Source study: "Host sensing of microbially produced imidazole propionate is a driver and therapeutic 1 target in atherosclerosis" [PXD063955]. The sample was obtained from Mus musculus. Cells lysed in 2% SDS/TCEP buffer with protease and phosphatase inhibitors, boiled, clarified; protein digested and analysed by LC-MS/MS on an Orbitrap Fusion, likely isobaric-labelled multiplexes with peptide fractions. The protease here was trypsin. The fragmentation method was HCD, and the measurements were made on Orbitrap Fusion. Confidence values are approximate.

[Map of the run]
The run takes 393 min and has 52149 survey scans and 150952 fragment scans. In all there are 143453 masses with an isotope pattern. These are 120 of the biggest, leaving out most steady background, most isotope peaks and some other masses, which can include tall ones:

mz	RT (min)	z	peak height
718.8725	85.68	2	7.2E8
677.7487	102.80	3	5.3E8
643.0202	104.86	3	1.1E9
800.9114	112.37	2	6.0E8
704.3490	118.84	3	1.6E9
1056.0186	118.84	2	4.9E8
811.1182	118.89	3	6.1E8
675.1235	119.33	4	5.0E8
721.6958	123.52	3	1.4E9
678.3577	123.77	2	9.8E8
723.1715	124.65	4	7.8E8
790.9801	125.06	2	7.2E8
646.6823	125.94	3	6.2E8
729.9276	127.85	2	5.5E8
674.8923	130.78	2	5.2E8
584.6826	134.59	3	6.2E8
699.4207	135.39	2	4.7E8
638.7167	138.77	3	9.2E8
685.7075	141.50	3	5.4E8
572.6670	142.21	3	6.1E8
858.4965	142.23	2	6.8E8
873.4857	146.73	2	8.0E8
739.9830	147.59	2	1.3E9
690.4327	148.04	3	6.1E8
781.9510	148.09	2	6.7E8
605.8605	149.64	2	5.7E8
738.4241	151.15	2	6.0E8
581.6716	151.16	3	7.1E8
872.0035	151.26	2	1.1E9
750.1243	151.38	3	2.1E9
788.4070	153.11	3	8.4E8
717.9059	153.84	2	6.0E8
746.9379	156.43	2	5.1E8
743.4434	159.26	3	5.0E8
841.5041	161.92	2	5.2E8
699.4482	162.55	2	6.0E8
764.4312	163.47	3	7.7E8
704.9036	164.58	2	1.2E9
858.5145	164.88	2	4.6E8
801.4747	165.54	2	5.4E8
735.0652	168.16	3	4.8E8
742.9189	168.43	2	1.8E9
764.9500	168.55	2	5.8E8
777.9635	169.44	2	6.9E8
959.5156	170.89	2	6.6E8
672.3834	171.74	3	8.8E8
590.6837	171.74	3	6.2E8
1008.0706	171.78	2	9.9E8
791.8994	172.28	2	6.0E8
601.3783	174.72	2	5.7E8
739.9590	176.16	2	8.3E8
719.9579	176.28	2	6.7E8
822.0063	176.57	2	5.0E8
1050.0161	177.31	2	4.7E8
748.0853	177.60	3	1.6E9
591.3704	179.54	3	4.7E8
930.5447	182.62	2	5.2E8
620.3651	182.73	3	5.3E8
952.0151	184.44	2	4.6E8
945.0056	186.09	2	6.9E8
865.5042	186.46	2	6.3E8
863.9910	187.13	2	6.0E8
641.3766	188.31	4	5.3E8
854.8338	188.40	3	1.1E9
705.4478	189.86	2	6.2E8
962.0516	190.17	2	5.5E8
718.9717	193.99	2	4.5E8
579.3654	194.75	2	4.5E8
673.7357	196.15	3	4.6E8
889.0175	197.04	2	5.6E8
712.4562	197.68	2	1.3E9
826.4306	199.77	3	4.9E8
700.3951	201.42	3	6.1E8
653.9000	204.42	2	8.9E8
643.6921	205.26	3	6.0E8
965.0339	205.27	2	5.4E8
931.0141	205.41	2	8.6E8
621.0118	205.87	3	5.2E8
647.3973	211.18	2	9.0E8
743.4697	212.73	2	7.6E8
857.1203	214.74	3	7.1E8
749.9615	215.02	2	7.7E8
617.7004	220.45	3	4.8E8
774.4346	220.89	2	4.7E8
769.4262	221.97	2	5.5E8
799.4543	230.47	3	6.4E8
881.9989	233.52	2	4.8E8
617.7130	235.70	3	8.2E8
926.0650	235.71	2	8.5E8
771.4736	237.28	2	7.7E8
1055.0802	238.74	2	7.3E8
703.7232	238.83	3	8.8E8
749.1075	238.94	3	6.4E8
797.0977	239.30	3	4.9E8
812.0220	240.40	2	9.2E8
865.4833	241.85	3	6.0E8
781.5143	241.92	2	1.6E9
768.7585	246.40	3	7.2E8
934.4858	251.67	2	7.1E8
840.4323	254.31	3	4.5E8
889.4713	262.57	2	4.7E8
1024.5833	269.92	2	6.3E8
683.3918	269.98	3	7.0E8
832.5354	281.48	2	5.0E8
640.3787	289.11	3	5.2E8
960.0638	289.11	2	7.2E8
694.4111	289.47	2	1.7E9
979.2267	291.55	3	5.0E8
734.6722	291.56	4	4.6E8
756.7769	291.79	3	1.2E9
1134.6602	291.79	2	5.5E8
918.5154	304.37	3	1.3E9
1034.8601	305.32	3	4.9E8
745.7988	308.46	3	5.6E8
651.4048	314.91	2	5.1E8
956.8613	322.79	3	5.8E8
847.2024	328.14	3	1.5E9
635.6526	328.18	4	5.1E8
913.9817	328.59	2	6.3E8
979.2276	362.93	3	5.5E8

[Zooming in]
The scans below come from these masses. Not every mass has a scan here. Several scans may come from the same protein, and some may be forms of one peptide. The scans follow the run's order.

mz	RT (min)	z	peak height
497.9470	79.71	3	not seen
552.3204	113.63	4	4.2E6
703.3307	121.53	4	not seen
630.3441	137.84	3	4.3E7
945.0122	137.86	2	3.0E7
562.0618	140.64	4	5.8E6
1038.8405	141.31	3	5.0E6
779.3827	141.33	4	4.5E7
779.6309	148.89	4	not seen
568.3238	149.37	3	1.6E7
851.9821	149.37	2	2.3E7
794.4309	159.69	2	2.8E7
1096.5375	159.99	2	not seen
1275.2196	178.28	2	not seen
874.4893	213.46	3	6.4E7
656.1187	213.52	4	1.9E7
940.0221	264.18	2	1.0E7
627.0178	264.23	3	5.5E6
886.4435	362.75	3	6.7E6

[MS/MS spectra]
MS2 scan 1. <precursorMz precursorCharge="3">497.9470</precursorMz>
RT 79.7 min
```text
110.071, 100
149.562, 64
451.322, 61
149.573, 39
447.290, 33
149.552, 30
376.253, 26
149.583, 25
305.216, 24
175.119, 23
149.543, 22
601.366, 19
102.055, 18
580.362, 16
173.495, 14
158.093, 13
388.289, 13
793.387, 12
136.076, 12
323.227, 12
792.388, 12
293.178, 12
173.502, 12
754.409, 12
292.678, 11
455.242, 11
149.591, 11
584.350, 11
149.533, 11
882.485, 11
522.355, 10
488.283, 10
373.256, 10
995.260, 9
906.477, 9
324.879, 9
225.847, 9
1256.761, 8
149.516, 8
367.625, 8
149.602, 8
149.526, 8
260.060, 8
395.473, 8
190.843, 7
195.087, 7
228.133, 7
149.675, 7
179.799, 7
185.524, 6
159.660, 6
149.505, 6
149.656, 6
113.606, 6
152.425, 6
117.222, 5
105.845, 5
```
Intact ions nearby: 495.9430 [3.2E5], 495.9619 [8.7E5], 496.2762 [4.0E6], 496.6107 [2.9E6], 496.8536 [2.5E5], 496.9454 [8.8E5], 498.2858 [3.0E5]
Candidate sequences:
* [TMTpro]-AAYSGHIDVVR (confident)
Protein: Ankyrin repeat domain-containing protein 49 (Ankrd49, Q8VE42)
Peak assignments:
110.07: H immonium
136.08: Y immonium
158.09: y1-NH3
175.12: y1
292.68: y5-NH3++
305.22: tag ion
373.26: y3
376.25: b1
447.29: b2
488.28: y4
601.37: y5
754.41: b5
882.49: y8

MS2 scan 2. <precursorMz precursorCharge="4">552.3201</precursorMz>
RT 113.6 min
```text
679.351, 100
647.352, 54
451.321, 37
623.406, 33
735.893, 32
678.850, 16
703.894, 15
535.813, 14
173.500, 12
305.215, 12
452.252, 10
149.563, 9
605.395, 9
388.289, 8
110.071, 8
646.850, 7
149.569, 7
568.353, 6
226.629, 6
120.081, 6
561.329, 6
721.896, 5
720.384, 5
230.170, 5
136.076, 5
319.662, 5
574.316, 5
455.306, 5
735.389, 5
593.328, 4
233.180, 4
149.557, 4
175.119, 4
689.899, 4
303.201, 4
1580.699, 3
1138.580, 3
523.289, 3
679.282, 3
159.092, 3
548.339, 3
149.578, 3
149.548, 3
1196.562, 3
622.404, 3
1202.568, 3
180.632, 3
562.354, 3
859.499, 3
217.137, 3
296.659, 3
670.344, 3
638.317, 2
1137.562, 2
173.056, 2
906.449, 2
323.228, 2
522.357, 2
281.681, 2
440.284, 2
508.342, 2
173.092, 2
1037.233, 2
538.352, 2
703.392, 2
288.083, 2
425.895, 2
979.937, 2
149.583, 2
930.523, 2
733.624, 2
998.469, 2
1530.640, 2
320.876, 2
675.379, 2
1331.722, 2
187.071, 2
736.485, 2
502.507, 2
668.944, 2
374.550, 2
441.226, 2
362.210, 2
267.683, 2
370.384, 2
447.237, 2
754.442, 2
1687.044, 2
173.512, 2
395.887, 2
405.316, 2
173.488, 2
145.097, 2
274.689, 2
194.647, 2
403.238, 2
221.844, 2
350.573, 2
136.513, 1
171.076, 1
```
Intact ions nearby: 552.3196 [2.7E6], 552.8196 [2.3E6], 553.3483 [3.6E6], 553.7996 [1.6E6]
Candidate sequences:
* [TMTpro]-M[Oxidation]ADK[TMTpro]DGDLIATK[TMTpro] (confident)
Protein: Calumenin (Calu, O35887)
Peak assignments:
145.10: internal AT-CO
173.06: internal DG
173.09: internal AT
187.07: internal AD
267.68: y2-H2O++
288.08: internal DGD
303.20: y3-H2O++
305.22: tag ion
451.32: y1
452.25: b1
523.29: b2
535.81: b4++
548.34: internal DK[TMTpro]
574.32: b3-CH4SO
593.33: b5++
605.40: y3-H2O
623.41: y3
638.32: b3
670.34: b7-H2O++
679.35: b7++
720.38: internal DK[TMTpro]DG
735.89: b8++
736.49: y4

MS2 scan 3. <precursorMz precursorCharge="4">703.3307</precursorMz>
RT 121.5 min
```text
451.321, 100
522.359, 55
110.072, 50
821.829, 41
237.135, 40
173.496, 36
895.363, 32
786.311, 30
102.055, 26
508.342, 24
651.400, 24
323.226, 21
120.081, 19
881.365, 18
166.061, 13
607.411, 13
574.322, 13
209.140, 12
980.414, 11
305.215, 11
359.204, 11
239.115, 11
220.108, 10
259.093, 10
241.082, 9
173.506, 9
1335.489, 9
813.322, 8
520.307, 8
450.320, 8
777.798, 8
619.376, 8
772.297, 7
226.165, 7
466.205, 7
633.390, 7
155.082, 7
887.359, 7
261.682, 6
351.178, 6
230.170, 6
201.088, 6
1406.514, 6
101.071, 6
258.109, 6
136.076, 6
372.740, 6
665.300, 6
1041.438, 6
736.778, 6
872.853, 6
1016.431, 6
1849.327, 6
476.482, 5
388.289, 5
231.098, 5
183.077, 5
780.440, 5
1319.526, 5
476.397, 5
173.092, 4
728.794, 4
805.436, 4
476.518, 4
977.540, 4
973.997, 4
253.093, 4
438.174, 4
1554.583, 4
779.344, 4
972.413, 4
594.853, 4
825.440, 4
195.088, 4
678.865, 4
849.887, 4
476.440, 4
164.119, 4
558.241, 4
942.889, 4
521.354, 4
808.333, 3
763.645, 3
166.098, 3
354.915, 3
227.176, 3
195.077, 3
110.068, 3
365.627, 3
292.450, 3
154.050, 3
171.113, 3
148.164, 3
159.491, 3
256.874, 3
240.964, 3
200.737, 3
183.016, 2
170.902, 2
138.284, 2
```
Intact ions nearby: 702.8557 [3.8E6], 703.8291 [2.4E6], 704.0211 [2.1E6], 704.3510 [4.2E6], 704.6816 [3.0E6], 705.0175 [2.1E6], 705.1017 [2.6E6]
Candidate sequences:
* VHNDAQNFDYDHDAFLGAEEAK[TMTpro] (confident)
Protein: Calumenin (Calu, O35887)
Peak assignments:
101.07: Q immonium
102.06: E immonium
110.07: b2-H2O++
110.07: H immonium
120.08: F immonium
136.08: Y immonium
171.11: internal LG
173.09: internal AE-CO
183.08: internal AE-H2O
201.09: internal AE
209.14: a2
226.17: y1++
231.10: internal EE-CO
237.14: b2
241.08: internal EE-H2O
253.09: internal DH
258.11: internal GAE
259.09: internal EE
261.68: y2++
305.22: tag ion
351.18: b3
438.17: internal HNDA
451.32: y1
466.21: b4
522.36: y2
633.39: y3-H2O
651.40: y3
665.30: b6
728.79: b12++
777.80: b13-NH3++
779.34: b7
780.44: y4
786.31: b13++
813.32: b14-NH3++
821.83: b14++
895.36: b15++
980.41: b17++
1041.44: b9
1319.53: b11
1554.58: b13-NH3

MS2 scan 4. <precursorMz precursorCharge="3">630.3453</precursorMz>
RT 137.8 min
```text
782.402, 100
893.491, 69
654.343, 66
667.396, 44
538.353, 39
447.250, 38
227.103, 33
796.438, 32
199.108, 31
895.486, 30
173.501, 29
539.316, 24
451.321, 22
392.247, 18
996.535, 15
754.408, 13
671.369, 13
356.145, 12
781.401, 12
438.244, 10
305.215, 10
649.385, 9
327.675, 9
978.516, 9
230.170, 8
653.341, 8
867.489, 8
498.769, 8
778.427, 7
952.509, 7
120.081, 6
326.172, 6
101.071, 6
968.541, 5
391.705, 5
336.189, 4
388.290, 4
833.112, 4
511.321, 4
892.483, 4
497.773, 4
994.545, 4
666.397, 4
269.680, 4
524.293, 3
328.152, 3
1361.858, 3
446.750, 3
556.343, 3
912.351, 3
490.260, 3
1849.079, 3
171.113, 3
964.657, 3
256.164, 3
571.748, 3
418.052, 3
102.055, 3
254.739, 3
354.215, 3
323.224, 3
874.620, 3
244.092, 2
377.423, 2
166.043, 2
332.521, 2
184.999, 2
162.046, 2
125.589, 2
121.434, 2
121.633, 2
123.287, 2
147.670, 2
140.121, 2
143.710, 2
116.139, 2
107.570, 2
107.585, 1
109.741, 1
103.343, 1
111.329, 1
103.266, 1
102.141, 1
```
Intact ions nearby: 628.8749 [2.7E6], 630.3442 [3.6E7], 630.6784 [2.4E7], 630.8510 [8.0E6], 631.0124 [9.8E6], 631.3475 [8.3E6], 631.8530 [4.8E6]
Candidate sequences:
* [TMTpro]-SFDQLTPEESK[TMTpro] (confident)
Protein: Calumenin (Calu, O35887)
Peak assignments:
101.07: Q immonium
102.06: E immonium
120.08: F immonium
171.11: internal TP-CO
199.11: internal TP
227.10: internal PE
244.09: internal DQ
269.68: y2++
305.22: tag ion
328.15: internal TPE
356.15: internal PEE
392.25: b1
438.24: y5-H2O++
447.25: y5++
451.32: y1
497.77: y6++
511.32: a2
538.35: y2
539.32: b2
649.39: y3-H2O
654.34: b3
667.40: y3
754.41: a4
778.43: y4-H2O
782.40: b4
796.44: y4
867.49: a5
893.49: y5
895.49: b5
968.54: a6
978.52: b6-H2O
994.55: y6
996.54: b6

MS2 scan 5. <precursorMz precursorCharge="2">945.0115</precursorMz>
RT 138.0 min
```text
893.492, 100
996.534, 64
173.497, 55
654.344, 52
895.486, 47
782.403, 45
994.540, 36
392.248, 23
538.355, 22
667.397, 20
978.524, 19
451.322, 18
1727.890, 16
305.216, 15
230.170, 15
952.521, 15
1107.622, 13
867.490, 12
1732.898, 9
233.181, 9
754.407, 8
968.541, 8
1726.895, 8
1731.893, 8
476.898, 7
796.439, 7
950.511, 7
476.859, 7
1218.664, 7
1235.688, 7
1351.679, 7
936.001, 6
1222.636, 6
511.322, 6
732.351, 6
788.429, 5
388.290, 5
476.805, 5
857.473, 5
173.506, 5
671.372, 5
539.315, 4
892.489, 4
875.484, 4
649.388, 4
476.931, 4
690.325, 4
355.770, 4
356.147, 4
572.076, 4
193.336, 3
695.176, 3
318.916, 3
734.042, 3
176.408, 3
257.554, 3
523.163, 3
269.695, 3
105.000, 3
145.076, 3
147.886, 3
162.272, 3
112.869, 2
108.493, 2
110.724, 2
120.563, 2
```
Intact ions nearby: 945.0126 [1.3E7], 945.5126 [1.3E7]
The same neutral mass as scan 4, at another charge and at about the same time. Recurring here: scan 4's b5, b6, y1, y2, y3, y4, y5 and y6.
Candidate sequences:
* [TMTpro]-SFDQLTPEESK[TMTpro] (confident)
Protein: Calumenin (Calu, O35887)
Peak assignments:
305.22: tag ion
356.15: internal PEE
392.25: b1
451.32: y1
511.32: a2
538.36: y2
539.32: b2
649.39: y3-H2O
654.34: b3
667.40: y3
754.41: a4
782.40: b4
796.44: y4
867.49: a5
875.48: y5-H2O
893.49: y5
895.49: b5
936.00: prec-H2O++
968.54: a6
978.52: b6-H2O
994.54: y6
996.53: b6
1107.62: y7
1218.66: y8-NH3
1222.64: b8
1235.69: y8
1351.68: b9

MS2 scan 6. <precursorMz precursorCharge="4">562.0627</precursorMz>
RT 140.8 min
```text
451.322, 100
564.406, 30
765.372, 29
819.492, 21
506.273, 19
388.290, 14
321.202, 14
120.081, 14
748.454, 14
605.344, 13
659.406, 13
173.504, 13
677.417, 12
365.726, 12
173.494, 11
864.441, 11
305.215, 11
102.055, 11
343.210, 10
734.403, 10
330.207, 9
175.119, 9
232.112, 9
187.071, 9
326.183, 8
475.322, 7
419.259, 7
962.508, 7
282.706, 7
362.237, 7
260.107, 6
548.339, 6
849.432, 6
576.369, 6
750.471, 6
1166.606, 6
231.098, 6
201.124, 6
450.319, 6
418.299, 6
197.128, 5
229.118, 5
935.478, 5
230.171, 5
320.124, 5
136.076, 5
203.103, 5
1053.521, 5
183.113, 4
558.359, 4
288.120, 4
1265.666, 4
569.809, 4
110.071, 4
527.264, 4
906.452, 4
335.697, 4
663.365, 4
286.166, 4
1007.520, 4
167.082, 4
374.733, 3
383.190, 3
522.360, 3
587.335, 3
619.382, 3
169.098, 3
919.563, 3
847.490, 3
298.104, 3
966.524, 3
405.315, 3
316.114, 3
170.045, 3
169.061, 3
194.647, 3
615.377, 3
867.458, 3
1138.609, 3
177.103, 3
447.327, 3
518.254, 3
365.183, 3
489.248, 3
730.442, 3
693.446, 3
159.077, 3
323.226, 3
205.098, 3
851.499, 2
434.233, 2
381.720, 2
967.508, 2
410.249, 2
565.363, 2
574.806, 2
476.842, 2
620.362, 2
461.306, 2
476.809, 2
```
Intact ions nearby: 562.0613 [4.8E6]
Candidate sequences:
* IDADK[TMTpro]DGFVTEGELK[TMTpro] (confident)
Protein: a variant or close relative of Calumenin (Calu, O35887)
Peak assignments:
102.06: E immonium
120.08: F immonium
201.12: a2
229.12: b2
282.71: y2++
288.12: internal TEG
298.10: internal EGE-H2O
305.22: tag ion
316.11: internal EGE
320.12: internal DGF
451.32: y1
564.41: y2
574.81: b8-H2O++
605.34: y8-NH3++
663.37: internal DK[TMTpro]D
693.45: y3
734.40: internal DADK[TMTpro]
750.47: y4
819.49: a5
847.49: b5
962.51: b6
1138.61: a8
1166.61: b8
1265.67: b9

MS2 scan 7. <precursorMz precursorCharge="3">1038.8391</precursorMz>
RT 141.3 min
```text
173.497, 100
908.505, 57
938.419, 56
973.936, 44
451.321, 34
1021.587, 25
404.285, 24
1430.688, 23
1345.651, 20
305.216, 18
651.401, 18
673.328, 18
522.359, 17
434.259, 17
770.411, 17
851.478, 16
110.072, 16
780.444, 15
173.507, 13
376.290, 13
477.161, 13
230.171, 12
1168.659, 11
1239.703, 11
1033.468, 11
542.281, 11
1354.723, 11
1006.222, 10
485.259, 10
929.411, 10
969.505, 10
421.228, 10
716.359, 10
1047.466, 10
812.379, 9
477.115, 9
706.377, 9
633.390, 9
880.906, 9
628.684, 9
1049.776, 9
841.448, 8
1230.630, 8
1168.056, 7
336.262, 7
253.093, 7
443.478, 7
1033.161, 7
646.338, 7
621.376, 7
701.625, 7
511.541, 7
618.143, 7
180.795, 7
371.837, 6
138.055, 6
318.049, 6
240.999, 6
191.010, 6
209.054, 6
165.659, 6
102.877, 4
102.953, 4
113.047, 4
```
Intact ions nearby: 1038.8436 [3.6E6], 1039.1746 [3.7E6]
Compared with scan 3, the neutral mass is about 304.20 Da heavier. The peaks in common include scan 3's y1, y2, y3 and y4. Shifted by that mass, divided by the ion's charge: scan 3's b4 to 770.41, b6 to 969.51, b9 to 1345.65, b12++ to 880.91, b13++ to 938.42.
Candidate sequences:
* [TMTpro]-VHNDAQNFDYDHDAFLGAEEAK[TMTpro] (confident)
Protein: Calumenin (Calu, O35887)
Peak assignments:
110.07: H immonium
253.09: internal DH
305.22: tag ion
376.29: a1
404.29: b1
421.23: b5++
451.32: y1
485.26: b6++
522.36: y2
542.28: b7++
633.39: y3-H2O
651.40: y3
673.33: b9++
770.41: b4
780.44: y4
812.38: b11++
841.45: b5
851.48: y5
880.91: b12++
908.51: y6
929.41: b13-H2O++
938.42: b13++
969.51: b6
973.94: b14++
1021.59: y7
1033.16: prec-NH3+++
1047.47: b15++
1168.66: y8
1230.63: b8
1239.70: y9
1345.65: b9
1354.72: y10

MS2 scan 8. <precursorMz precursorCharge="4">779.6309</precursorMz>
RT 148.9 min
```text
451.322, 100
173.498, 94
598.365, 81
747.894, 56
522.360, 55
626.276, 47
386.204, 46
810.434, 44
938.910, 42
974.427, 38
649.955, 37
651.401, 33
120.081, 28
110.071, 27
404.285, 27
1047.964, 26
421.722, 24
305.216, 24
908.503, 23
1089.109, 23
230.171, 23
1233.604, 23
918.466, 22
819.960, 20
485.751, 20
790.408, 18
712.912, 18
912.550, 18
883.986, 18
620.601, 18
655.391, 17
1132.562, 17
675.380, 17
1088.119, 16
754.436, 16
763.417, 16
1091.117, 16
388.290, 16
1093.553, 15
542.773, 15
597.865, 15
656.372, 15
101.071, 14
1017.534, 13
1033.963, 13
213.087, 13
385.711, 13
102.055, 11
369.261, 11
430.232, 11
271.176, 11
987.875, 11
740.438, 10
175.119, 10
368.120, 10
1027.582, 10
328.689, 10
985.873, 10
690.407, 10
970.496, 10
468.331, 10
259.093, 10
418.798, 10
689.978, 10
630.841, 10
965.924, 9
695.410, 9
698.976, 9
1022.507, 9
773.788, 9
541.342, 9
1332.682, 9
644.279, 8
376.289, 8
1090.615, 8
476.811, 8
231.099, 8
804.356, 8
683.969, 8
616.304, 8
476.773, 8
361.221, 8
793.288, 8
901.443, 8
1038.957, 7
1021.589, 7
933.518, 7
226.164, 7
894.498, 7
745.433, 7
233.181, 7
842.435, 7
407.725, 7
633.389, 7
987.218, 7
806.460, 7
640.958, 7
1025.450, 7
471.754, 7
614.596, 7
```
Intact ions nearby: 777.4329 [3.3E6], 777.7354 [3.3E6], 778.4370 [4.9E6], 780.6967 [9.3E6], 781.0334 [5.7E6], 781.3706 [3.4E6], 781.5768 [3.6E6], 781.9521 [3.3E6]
Against scan 7, this peptide measures about 1.00 Da heavier. The peaks in common include scan 7's b1, y1, y2, y3, y6 and y7. Shifted by that mass, divided by the ion's charge: scan 7's b5 to 842.44, b5++ to 421.72, b6 to 970.50, b6++ to 485.75, b7++ to 542.77.
Candidate sequences:
* [TMTpro]-VHN[Deamidated]DAQNFDYDHDAFLGAEEAK[TMTpro] (confident)
Protein: Calumenin (Calu, O35887)
Peak assignments:
101.07: Q immonium
102.06: E immonium
110.07: H immonium
120.08: F immonium
226.16: y1++
231.10: internal EE-CO
259.09: internal EE
271.18: b2++
305.22: tag ion
328.69: b3++
368.12: internal HN[Deamidated]D
376.29: a1
386.20: b4++
404.29: b1
421.72: b5++
451.32: y1
485.75: b6++
522.36: y2
541.34: b2
542.77: b7++
616.30: b8++
626.28: b13+++
633.39: y3-H2O
649.96: b14+++
651.40: y3
656.37: b3
698.98: b15+++
763.42: y4-NH3
804.36: b11-NH3++
842.44: b5
908.50: y6
938.91: b13++
965.92: b14-NH3++
970.50: b6
974.43: b14++
1021.59: y7
1038.96: b15-H2O++
1047.96: b15++

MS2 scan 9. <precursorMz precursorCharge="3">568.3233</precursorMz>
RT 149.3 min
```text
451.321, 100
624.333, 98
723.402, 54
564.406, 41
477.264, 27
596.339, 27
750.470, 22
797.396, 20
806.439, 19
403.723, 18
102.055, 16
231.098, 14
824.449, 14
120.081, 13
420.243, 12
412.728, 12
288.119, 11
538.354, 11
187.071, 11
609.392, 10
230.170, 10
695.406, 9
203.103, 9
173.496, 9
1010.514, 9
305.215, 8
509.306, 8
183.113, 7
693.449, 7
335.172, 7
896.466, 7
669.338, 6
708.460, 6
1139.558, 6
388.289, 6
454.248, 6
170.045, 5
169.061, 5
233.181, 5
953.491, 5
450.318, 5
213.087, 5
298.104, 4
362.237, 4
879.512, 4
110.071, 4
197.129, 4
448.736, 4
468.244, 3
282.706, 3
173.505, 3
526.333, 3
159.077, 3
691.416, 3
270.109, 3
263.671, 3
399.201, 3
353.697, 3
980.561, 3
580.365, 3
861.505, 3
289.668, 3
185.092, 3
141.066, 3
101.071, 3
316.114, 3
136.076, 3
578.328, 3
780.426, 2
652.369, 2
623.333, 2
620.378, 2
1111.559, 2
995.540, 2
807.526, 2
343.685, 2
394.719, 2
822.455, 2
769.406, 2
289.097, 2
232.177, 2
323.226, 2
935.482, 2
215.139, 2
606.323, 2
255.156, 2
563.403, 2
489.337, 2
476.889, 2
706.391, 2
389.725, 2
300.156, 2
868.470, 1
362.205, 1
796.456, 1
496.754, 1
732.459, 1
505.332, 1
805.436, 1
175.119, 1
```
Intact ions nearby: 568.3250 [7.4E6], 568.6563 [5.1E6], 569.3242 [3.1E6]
Relative to scan 6, the neutral mass is about 542.27 Da lighter. Recurring here: scan 6's y1, y2, y2++, y3 and y4. Shifted by that mass: that scan's b6 to 420.24 (b1 here), b8 to 624.33 (b3 here), b9 to 723.40 (b4 here).
Candidate sequences:
* [TMTpro]-DGFVTEGELK[TMTpro] (confident)
Protein: a variant or close relative of Calumenin (Calu, O35887)
Peak assignments:
102.06: E immonium
120.08: F immonium
159.08: internal EG-CO
169.06: internal EG-H2O
187.07: internal EG
203.10: internal TE-CO
213.09: internal TE-H2O
231.10: internal TE
270.11: internal TEG-H2O
282.71: y2++
288.12: internal TEG
298.10: internal EGE-H2O
300.16: internal GEL
305.22: tag ion
316.11: internal EGE
420.24: b1
451.32: y1
477.26: b2
564.41: y2
596.34: a3
606.32: b3-H2O
624.33: b3
693.45: y3
695.41: a4
723.40: b4
732.46: y4-H2O
750.47: y4
796.46: a5
806.44: b5-H2O
824.45: b5
861.51: y5-H2O
879.51: y5
935.48: b6-H2O
953.49: b6
980.56: y6
1010.51: b7
1111.56: a8
1139.56: b8

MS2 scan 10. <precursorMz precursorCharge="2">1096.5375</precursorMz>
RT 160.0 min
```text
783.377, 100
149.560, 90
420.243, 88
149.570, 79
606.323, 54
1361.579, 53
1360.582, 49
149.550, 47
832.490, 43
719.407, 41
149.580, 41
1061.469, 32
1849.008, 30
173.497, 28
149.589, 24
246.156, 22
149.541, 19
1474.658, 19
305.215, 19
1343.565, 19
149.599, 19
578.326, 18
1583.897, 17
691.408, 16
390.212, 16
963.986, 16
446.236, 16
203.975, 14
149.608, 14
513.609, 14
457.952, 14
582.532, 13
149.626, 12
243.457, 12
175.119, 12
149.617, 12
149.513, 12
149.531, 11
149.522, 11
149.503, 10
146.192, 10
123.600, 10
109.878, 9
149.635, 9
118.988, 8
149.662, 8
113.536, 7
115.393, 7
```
Candidate sequences:
* [TMTpro]-DWILPSDYDHAEAEAR (confident)
Protein: Calumenin (Calu, O35887)
Peak assignments:
175.12: y1
246.16: y2
305.22: tag ion
420.24: b1
446.24: y4
578.33: a2
606.32: b2
691.41: a3
719.41: b3
783.38: y7
832.49: b4
1061.47: y9
1343.57: y12-NH3
1360.58: y12
1361.58: y12 13C

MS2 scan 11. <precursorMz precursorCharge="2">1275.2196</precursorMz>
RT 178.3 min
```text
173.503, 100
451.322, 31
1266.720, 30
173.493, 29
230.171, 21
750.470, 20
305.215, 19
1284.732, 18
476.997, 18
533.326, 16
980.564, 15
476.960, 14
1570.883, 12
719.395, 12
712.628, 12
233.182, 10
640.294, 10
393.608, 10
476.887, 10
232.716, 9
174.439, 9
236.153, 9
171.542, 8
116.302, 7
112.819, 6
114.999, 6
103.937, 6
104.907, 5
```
Against scan 6, the neutral mass is about 304.20 Da heavier. Shared peaks include scan 6's y1 and y4. Shifted by that mass: that scan's b2 to 533.33, b6 to 1266.72.
Candidate sequences:
* [TMTpro]-IDADK[TMTpro]DGFVTEGELK[TMTpro] (probable)
Protein: a variant or close relative of Calumenin (Calu, O35887)
Peak assignments:
305.22: tag ion
451.32: y1
533.33: b2
719.40: b4
750.47: y4
980.56: y6
1266.72: b6

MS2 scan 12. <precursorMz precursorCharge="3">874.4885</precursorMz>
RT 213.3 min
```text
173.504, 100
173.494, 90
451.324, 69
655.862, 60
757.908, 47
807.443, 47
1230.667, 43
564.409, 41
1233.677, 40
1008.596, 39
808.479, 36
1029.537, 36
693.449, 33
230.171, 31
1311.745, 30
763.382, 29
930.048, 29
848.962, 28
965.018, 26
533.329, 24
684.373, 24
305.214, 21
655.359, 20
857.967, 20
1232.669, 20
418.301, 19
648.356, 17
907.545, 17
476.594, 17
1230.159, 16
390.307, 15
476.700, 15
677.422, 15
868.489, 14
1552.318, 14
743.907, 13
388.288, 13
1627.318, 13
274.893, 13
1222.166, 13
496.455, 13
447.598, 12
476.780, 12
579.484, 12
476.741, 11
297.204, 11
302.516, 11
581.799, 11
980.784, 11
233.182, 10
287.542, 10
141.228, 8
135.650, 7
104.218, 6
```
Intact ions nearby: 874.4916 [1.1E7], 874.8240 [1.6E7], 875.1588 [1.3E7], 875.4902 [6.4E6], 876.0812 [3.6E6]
Candidate sequences:
* [TMTpro]-IDDDK[TMTpro]DGFVTVDELK[TMTpro] (confident)
Protein: Calumenin (Calu, O35887)
Peak assignments:
305.21: tag ion
390.31: a1
418.30: b1
451.32: y1
533.33: b2
564.41: y2
648.36: b3
655.86: b6++
684.37: b7++
693.45: y3
757.91: b8++
763.38: b4
807.44: b9++
808.48: y4
848.96: b10-H2O++
857.97: b10++
868.49: prec-H2O+++
907.55: y5
930.05: y11++
965.02: b12++
1008.60: y6
1029.54: b13++
1311.75: y9

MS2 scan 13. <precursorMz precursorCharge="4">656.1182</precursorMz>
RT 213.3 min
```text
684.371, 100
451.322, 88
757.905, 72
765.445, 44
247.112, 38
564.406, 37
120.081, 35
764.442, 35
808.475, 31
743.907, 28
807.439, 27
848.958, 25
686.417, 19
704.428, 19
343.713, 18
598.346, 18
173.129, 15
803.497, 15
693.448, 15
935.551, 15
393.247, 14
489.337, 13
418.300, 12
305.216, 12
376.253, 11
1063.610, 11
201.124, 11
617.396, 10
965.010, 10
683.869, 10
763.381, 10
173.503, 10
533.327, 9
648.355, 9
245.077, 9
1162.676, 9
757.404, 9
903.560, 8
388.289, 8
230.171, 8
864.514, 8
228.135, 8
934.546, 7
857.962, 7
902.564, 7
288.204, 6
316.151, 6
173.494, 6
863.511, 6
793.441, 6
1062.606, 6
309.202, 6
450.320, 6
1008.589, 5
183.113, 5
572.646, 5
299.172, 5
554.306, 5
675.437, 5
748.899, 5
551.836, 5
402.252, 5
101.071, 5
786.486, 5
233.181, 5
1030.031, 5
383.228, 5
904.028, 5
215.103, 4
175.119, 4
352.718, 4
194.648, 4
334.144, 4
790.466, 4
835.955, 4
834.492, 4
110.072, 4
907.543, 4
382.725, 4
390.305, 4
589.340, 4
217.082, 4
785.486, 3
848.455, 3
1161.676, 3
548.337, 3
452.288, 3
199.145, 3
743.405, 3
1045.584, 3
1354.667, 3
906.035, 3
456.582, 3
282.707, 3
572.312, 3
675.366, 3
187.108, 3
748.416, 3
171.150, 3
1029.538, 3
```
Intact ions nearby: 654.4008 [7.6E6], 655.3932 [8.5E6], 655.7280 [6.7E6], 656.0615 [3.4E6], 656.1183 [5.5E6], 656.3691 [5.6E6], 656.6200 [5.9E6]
Same neutral mass as scan 12, in a different charge state and at about the same time. The peaks in common include that scan's b12++, b13++, y1, y2, y3, y4, y5 and y6.
Candidate sequences:
* [TMTpro]-IDDDK[TMTpro]DGFVTVDELK[TMTpro] (confident)
Protein: Calumenin (Calu, O35887)
Peak assignments:
120.08: F immonium
173.13: internal VT-CO
183.11: internal VT-H2O
187.11: internal VD-CO
201.12: internal VT
215.10: internal VD
217.08: internal DE-CO
245.08: internal DE
282.71: y2++
305.22: tag ion
316.15: internal TVD
390.31: a1
418.30: b1
451.32: y1
533.33: b2
548.34: internal DK[TMTpro]
564.41: y2
589.34: b5-H2O++
598.35: b5++
648.36: b3
675.37: b7-H2O++
675.44: y3-H2O
684.37: b7++
693.45: y3
748.90: b8-H2O++
757.91: b8++
763.38: b4
790.47: y4-H2O
807.44: b9++
808.48: y4
848.96: b10-H2O++
857.96: b10++
907.54: y5
965.01: b12++
1008.59: y6
1029.54: b13++
1030.03: b13++ 13C
Apparently also in the isolation window: [TMTpro]-ALQSVVQAVPLHELR (3+, m/z 655.39): y1 175.12, y2 288.20, b2 489.34, y4 554.31, b3 617.40, b4 704.43, y6 764.44, b5 803.50, y7 863.51, b6 902.56, y8 934.55, y9 1062.61, y10 1161.68

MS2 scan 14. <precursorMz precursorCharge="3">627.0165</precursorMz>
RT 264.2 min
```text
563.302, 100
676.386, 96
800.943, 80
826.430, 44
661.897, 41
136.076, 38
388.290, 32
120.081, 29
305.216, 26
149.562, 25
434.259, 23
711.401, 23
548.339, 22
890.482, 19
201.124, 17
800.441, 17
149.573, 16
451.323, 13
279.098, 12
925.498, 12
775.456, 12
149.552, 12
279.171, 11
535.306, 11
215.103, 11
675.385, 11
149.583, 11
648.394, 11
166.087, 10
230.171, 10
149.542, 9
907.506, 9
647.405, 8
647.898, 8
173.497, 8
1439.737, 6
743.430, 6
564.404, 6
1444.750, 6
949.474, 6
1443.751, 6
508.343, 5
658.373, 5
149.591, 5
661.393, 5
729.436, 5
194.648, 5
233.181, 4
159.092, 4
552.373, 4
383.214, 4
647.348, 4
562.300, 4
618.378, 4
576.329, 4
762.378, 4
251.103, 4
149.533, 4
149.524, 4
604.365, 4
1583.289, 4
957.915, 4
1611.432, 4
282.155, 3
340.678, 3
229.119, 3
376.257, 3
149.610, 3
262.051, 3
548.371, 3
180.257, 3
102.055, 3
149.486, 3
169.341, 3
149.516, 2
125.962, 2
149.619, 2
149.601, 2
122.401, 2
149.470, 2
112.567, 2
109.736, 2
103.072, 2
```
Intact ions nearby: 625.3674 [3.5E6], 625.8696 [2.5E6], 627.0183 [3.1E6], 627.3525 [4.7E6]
Candidate sequences:
* [TMTpro]-EEIVDK[TMTpro]YDLF (confident)
Protein: Calumenin (Calu, O35887)
Peak assignments:
102.06: E immonium
120.08: F immonium
136.08: Y immonium
166.09: y1
201.12: internal DL-CO
215.10: internal VD
229.12: internal DL
251.10: internal YD-CO
279.10: internal YD
279.17: y2
305.22: tag ion
434.26: b1
535.31: a2
548.34: internal DK[TMTpro]
563.30: b2
647.41: internal VDK[TMTpro]
648.39: a3
658.37: b3-H2O
661.90: b6++
676.39: b3
711.40: internal DK[TMTpro]Y
743.43: b7++
775.46: b4
800.94: b8++
826.43: internal DK[TMTpro]YD
890.48: b5

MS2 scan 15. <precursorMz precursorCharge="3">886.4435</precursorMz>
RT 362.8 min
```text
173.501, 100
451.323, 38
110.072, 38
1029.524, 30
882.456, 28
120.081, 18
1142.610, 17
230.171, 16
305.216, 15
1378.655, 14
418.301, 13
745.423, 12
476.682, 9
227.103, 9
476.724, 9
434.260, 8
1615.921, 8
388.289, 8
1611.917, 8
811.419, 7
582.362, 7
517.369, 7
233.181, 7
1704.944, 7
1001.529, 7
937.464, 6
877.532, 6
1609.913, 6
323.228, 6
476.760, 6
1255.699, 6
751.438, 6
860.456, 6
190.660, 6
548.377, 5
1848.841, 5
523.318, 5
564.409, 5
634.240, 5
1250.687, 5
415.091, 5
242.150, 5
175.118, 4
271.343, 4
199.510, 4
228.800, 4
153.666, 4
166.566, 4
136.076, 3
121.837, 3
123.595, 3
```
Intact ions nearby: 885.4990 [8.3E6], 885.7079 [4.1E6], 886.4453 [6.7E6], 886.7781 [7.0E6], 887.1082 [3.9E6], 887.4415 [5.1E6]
Candidate sequences:
* [TMTpro]-EEFTAFLHPEEYDYMK[TMTpro] (confident)
Protein: Calumenin (Calu, O35887)
Peak assignments:
110.07: H immonium
120.08: F immonium
136.08: Y immonium
305.22: tag ion
434.26: b1
451.32: y1
582.36: y2
634.24: internal PEEYD
745.42: y3
811.42: b4
860.46: y4
882.46: b5
1001.53: a6
1029.52: b6
1142.61: b7
1378.66: y8

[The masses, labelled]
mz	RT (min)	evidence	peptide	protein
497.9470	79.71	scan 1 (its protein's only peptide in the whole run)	[TMTpro]-AAYSGHIDVVR	Ankrd49 (rests on one peptide)
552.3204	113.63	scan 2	[TMTpro]-M[Oxidation]ADK[TMTpro]DGDLIATK[TMTpro]	Calu
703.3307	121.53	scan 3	VHNDAQNFDYDHDAFLGAEEAK[TMTpro]	Calu
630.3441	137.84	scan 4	[TMTpro]-SFDQLTPEESK[TMTpro]	Calu
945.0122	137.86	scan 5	[TMTpro]-SFDQLTPEESK[TMTpro]	Calu
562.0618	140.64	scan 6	IDADK[TMTpro]DGFVTEGELK[TMTpro]	a variant or close relative of Calu
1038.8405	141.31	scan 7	[TMTpro]-VHNDAQNFDYDHDAFLGAEEAK[TMTpro]	Calu
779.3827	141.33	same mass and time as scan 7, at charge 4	[TMTpro]-VHNDAQNFDYDHDAFLGAEEAK[TMTpro]	Calu
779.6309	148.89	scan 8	[TMTpro]-VHN[Deamidated]DAQNFDYDHDAFLGAEEAK[TMTpro]	Calu
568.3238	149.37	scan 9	[TMTpro]-DGFVTEGELK[TMTpro]	a variant or close relative of Calu
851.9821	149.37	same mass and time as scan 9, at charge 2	[TMTpro]-DGFVTEGELK[TMTpro]	a variant or close relative of Calu
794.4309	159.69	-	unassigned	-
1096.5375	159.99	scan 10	[TMTpro]-DWILPSDYDHAEAEAR	Calu
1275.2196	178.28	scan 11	[TMTpro]-IDADK[TMTpro]DGFVTEGELK[TMTpro]	a variant or close relative of Calu
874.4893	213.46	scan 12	[TMTpro]-IDDDK[TMTpro]DGFVTVDELK[TMTpro]	Calu
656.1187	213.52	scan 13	[TMTpro]-IDDDK[TMTpro]DGFVTVDELK[TMTpro]	Calu
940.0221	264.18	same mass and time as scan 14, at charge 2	[TMTpro]-EEIVDK[TMTpro]YDLF	Calu
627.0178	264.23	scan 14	[TMTpro]-EEIVDK[TMTpro]YDLF	Calu
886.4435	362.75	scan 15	[TMTpro]-EEFTAFLHPEEYDYMK[TMTpro]	Calu

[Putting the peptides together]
- Scans 2, 3, 4, 5, 6, 7, 8, 9, 10, 11, 12, 13, 14 and 15: 9 peptides of Calumenin (Calu, O35887) or of its close relatives.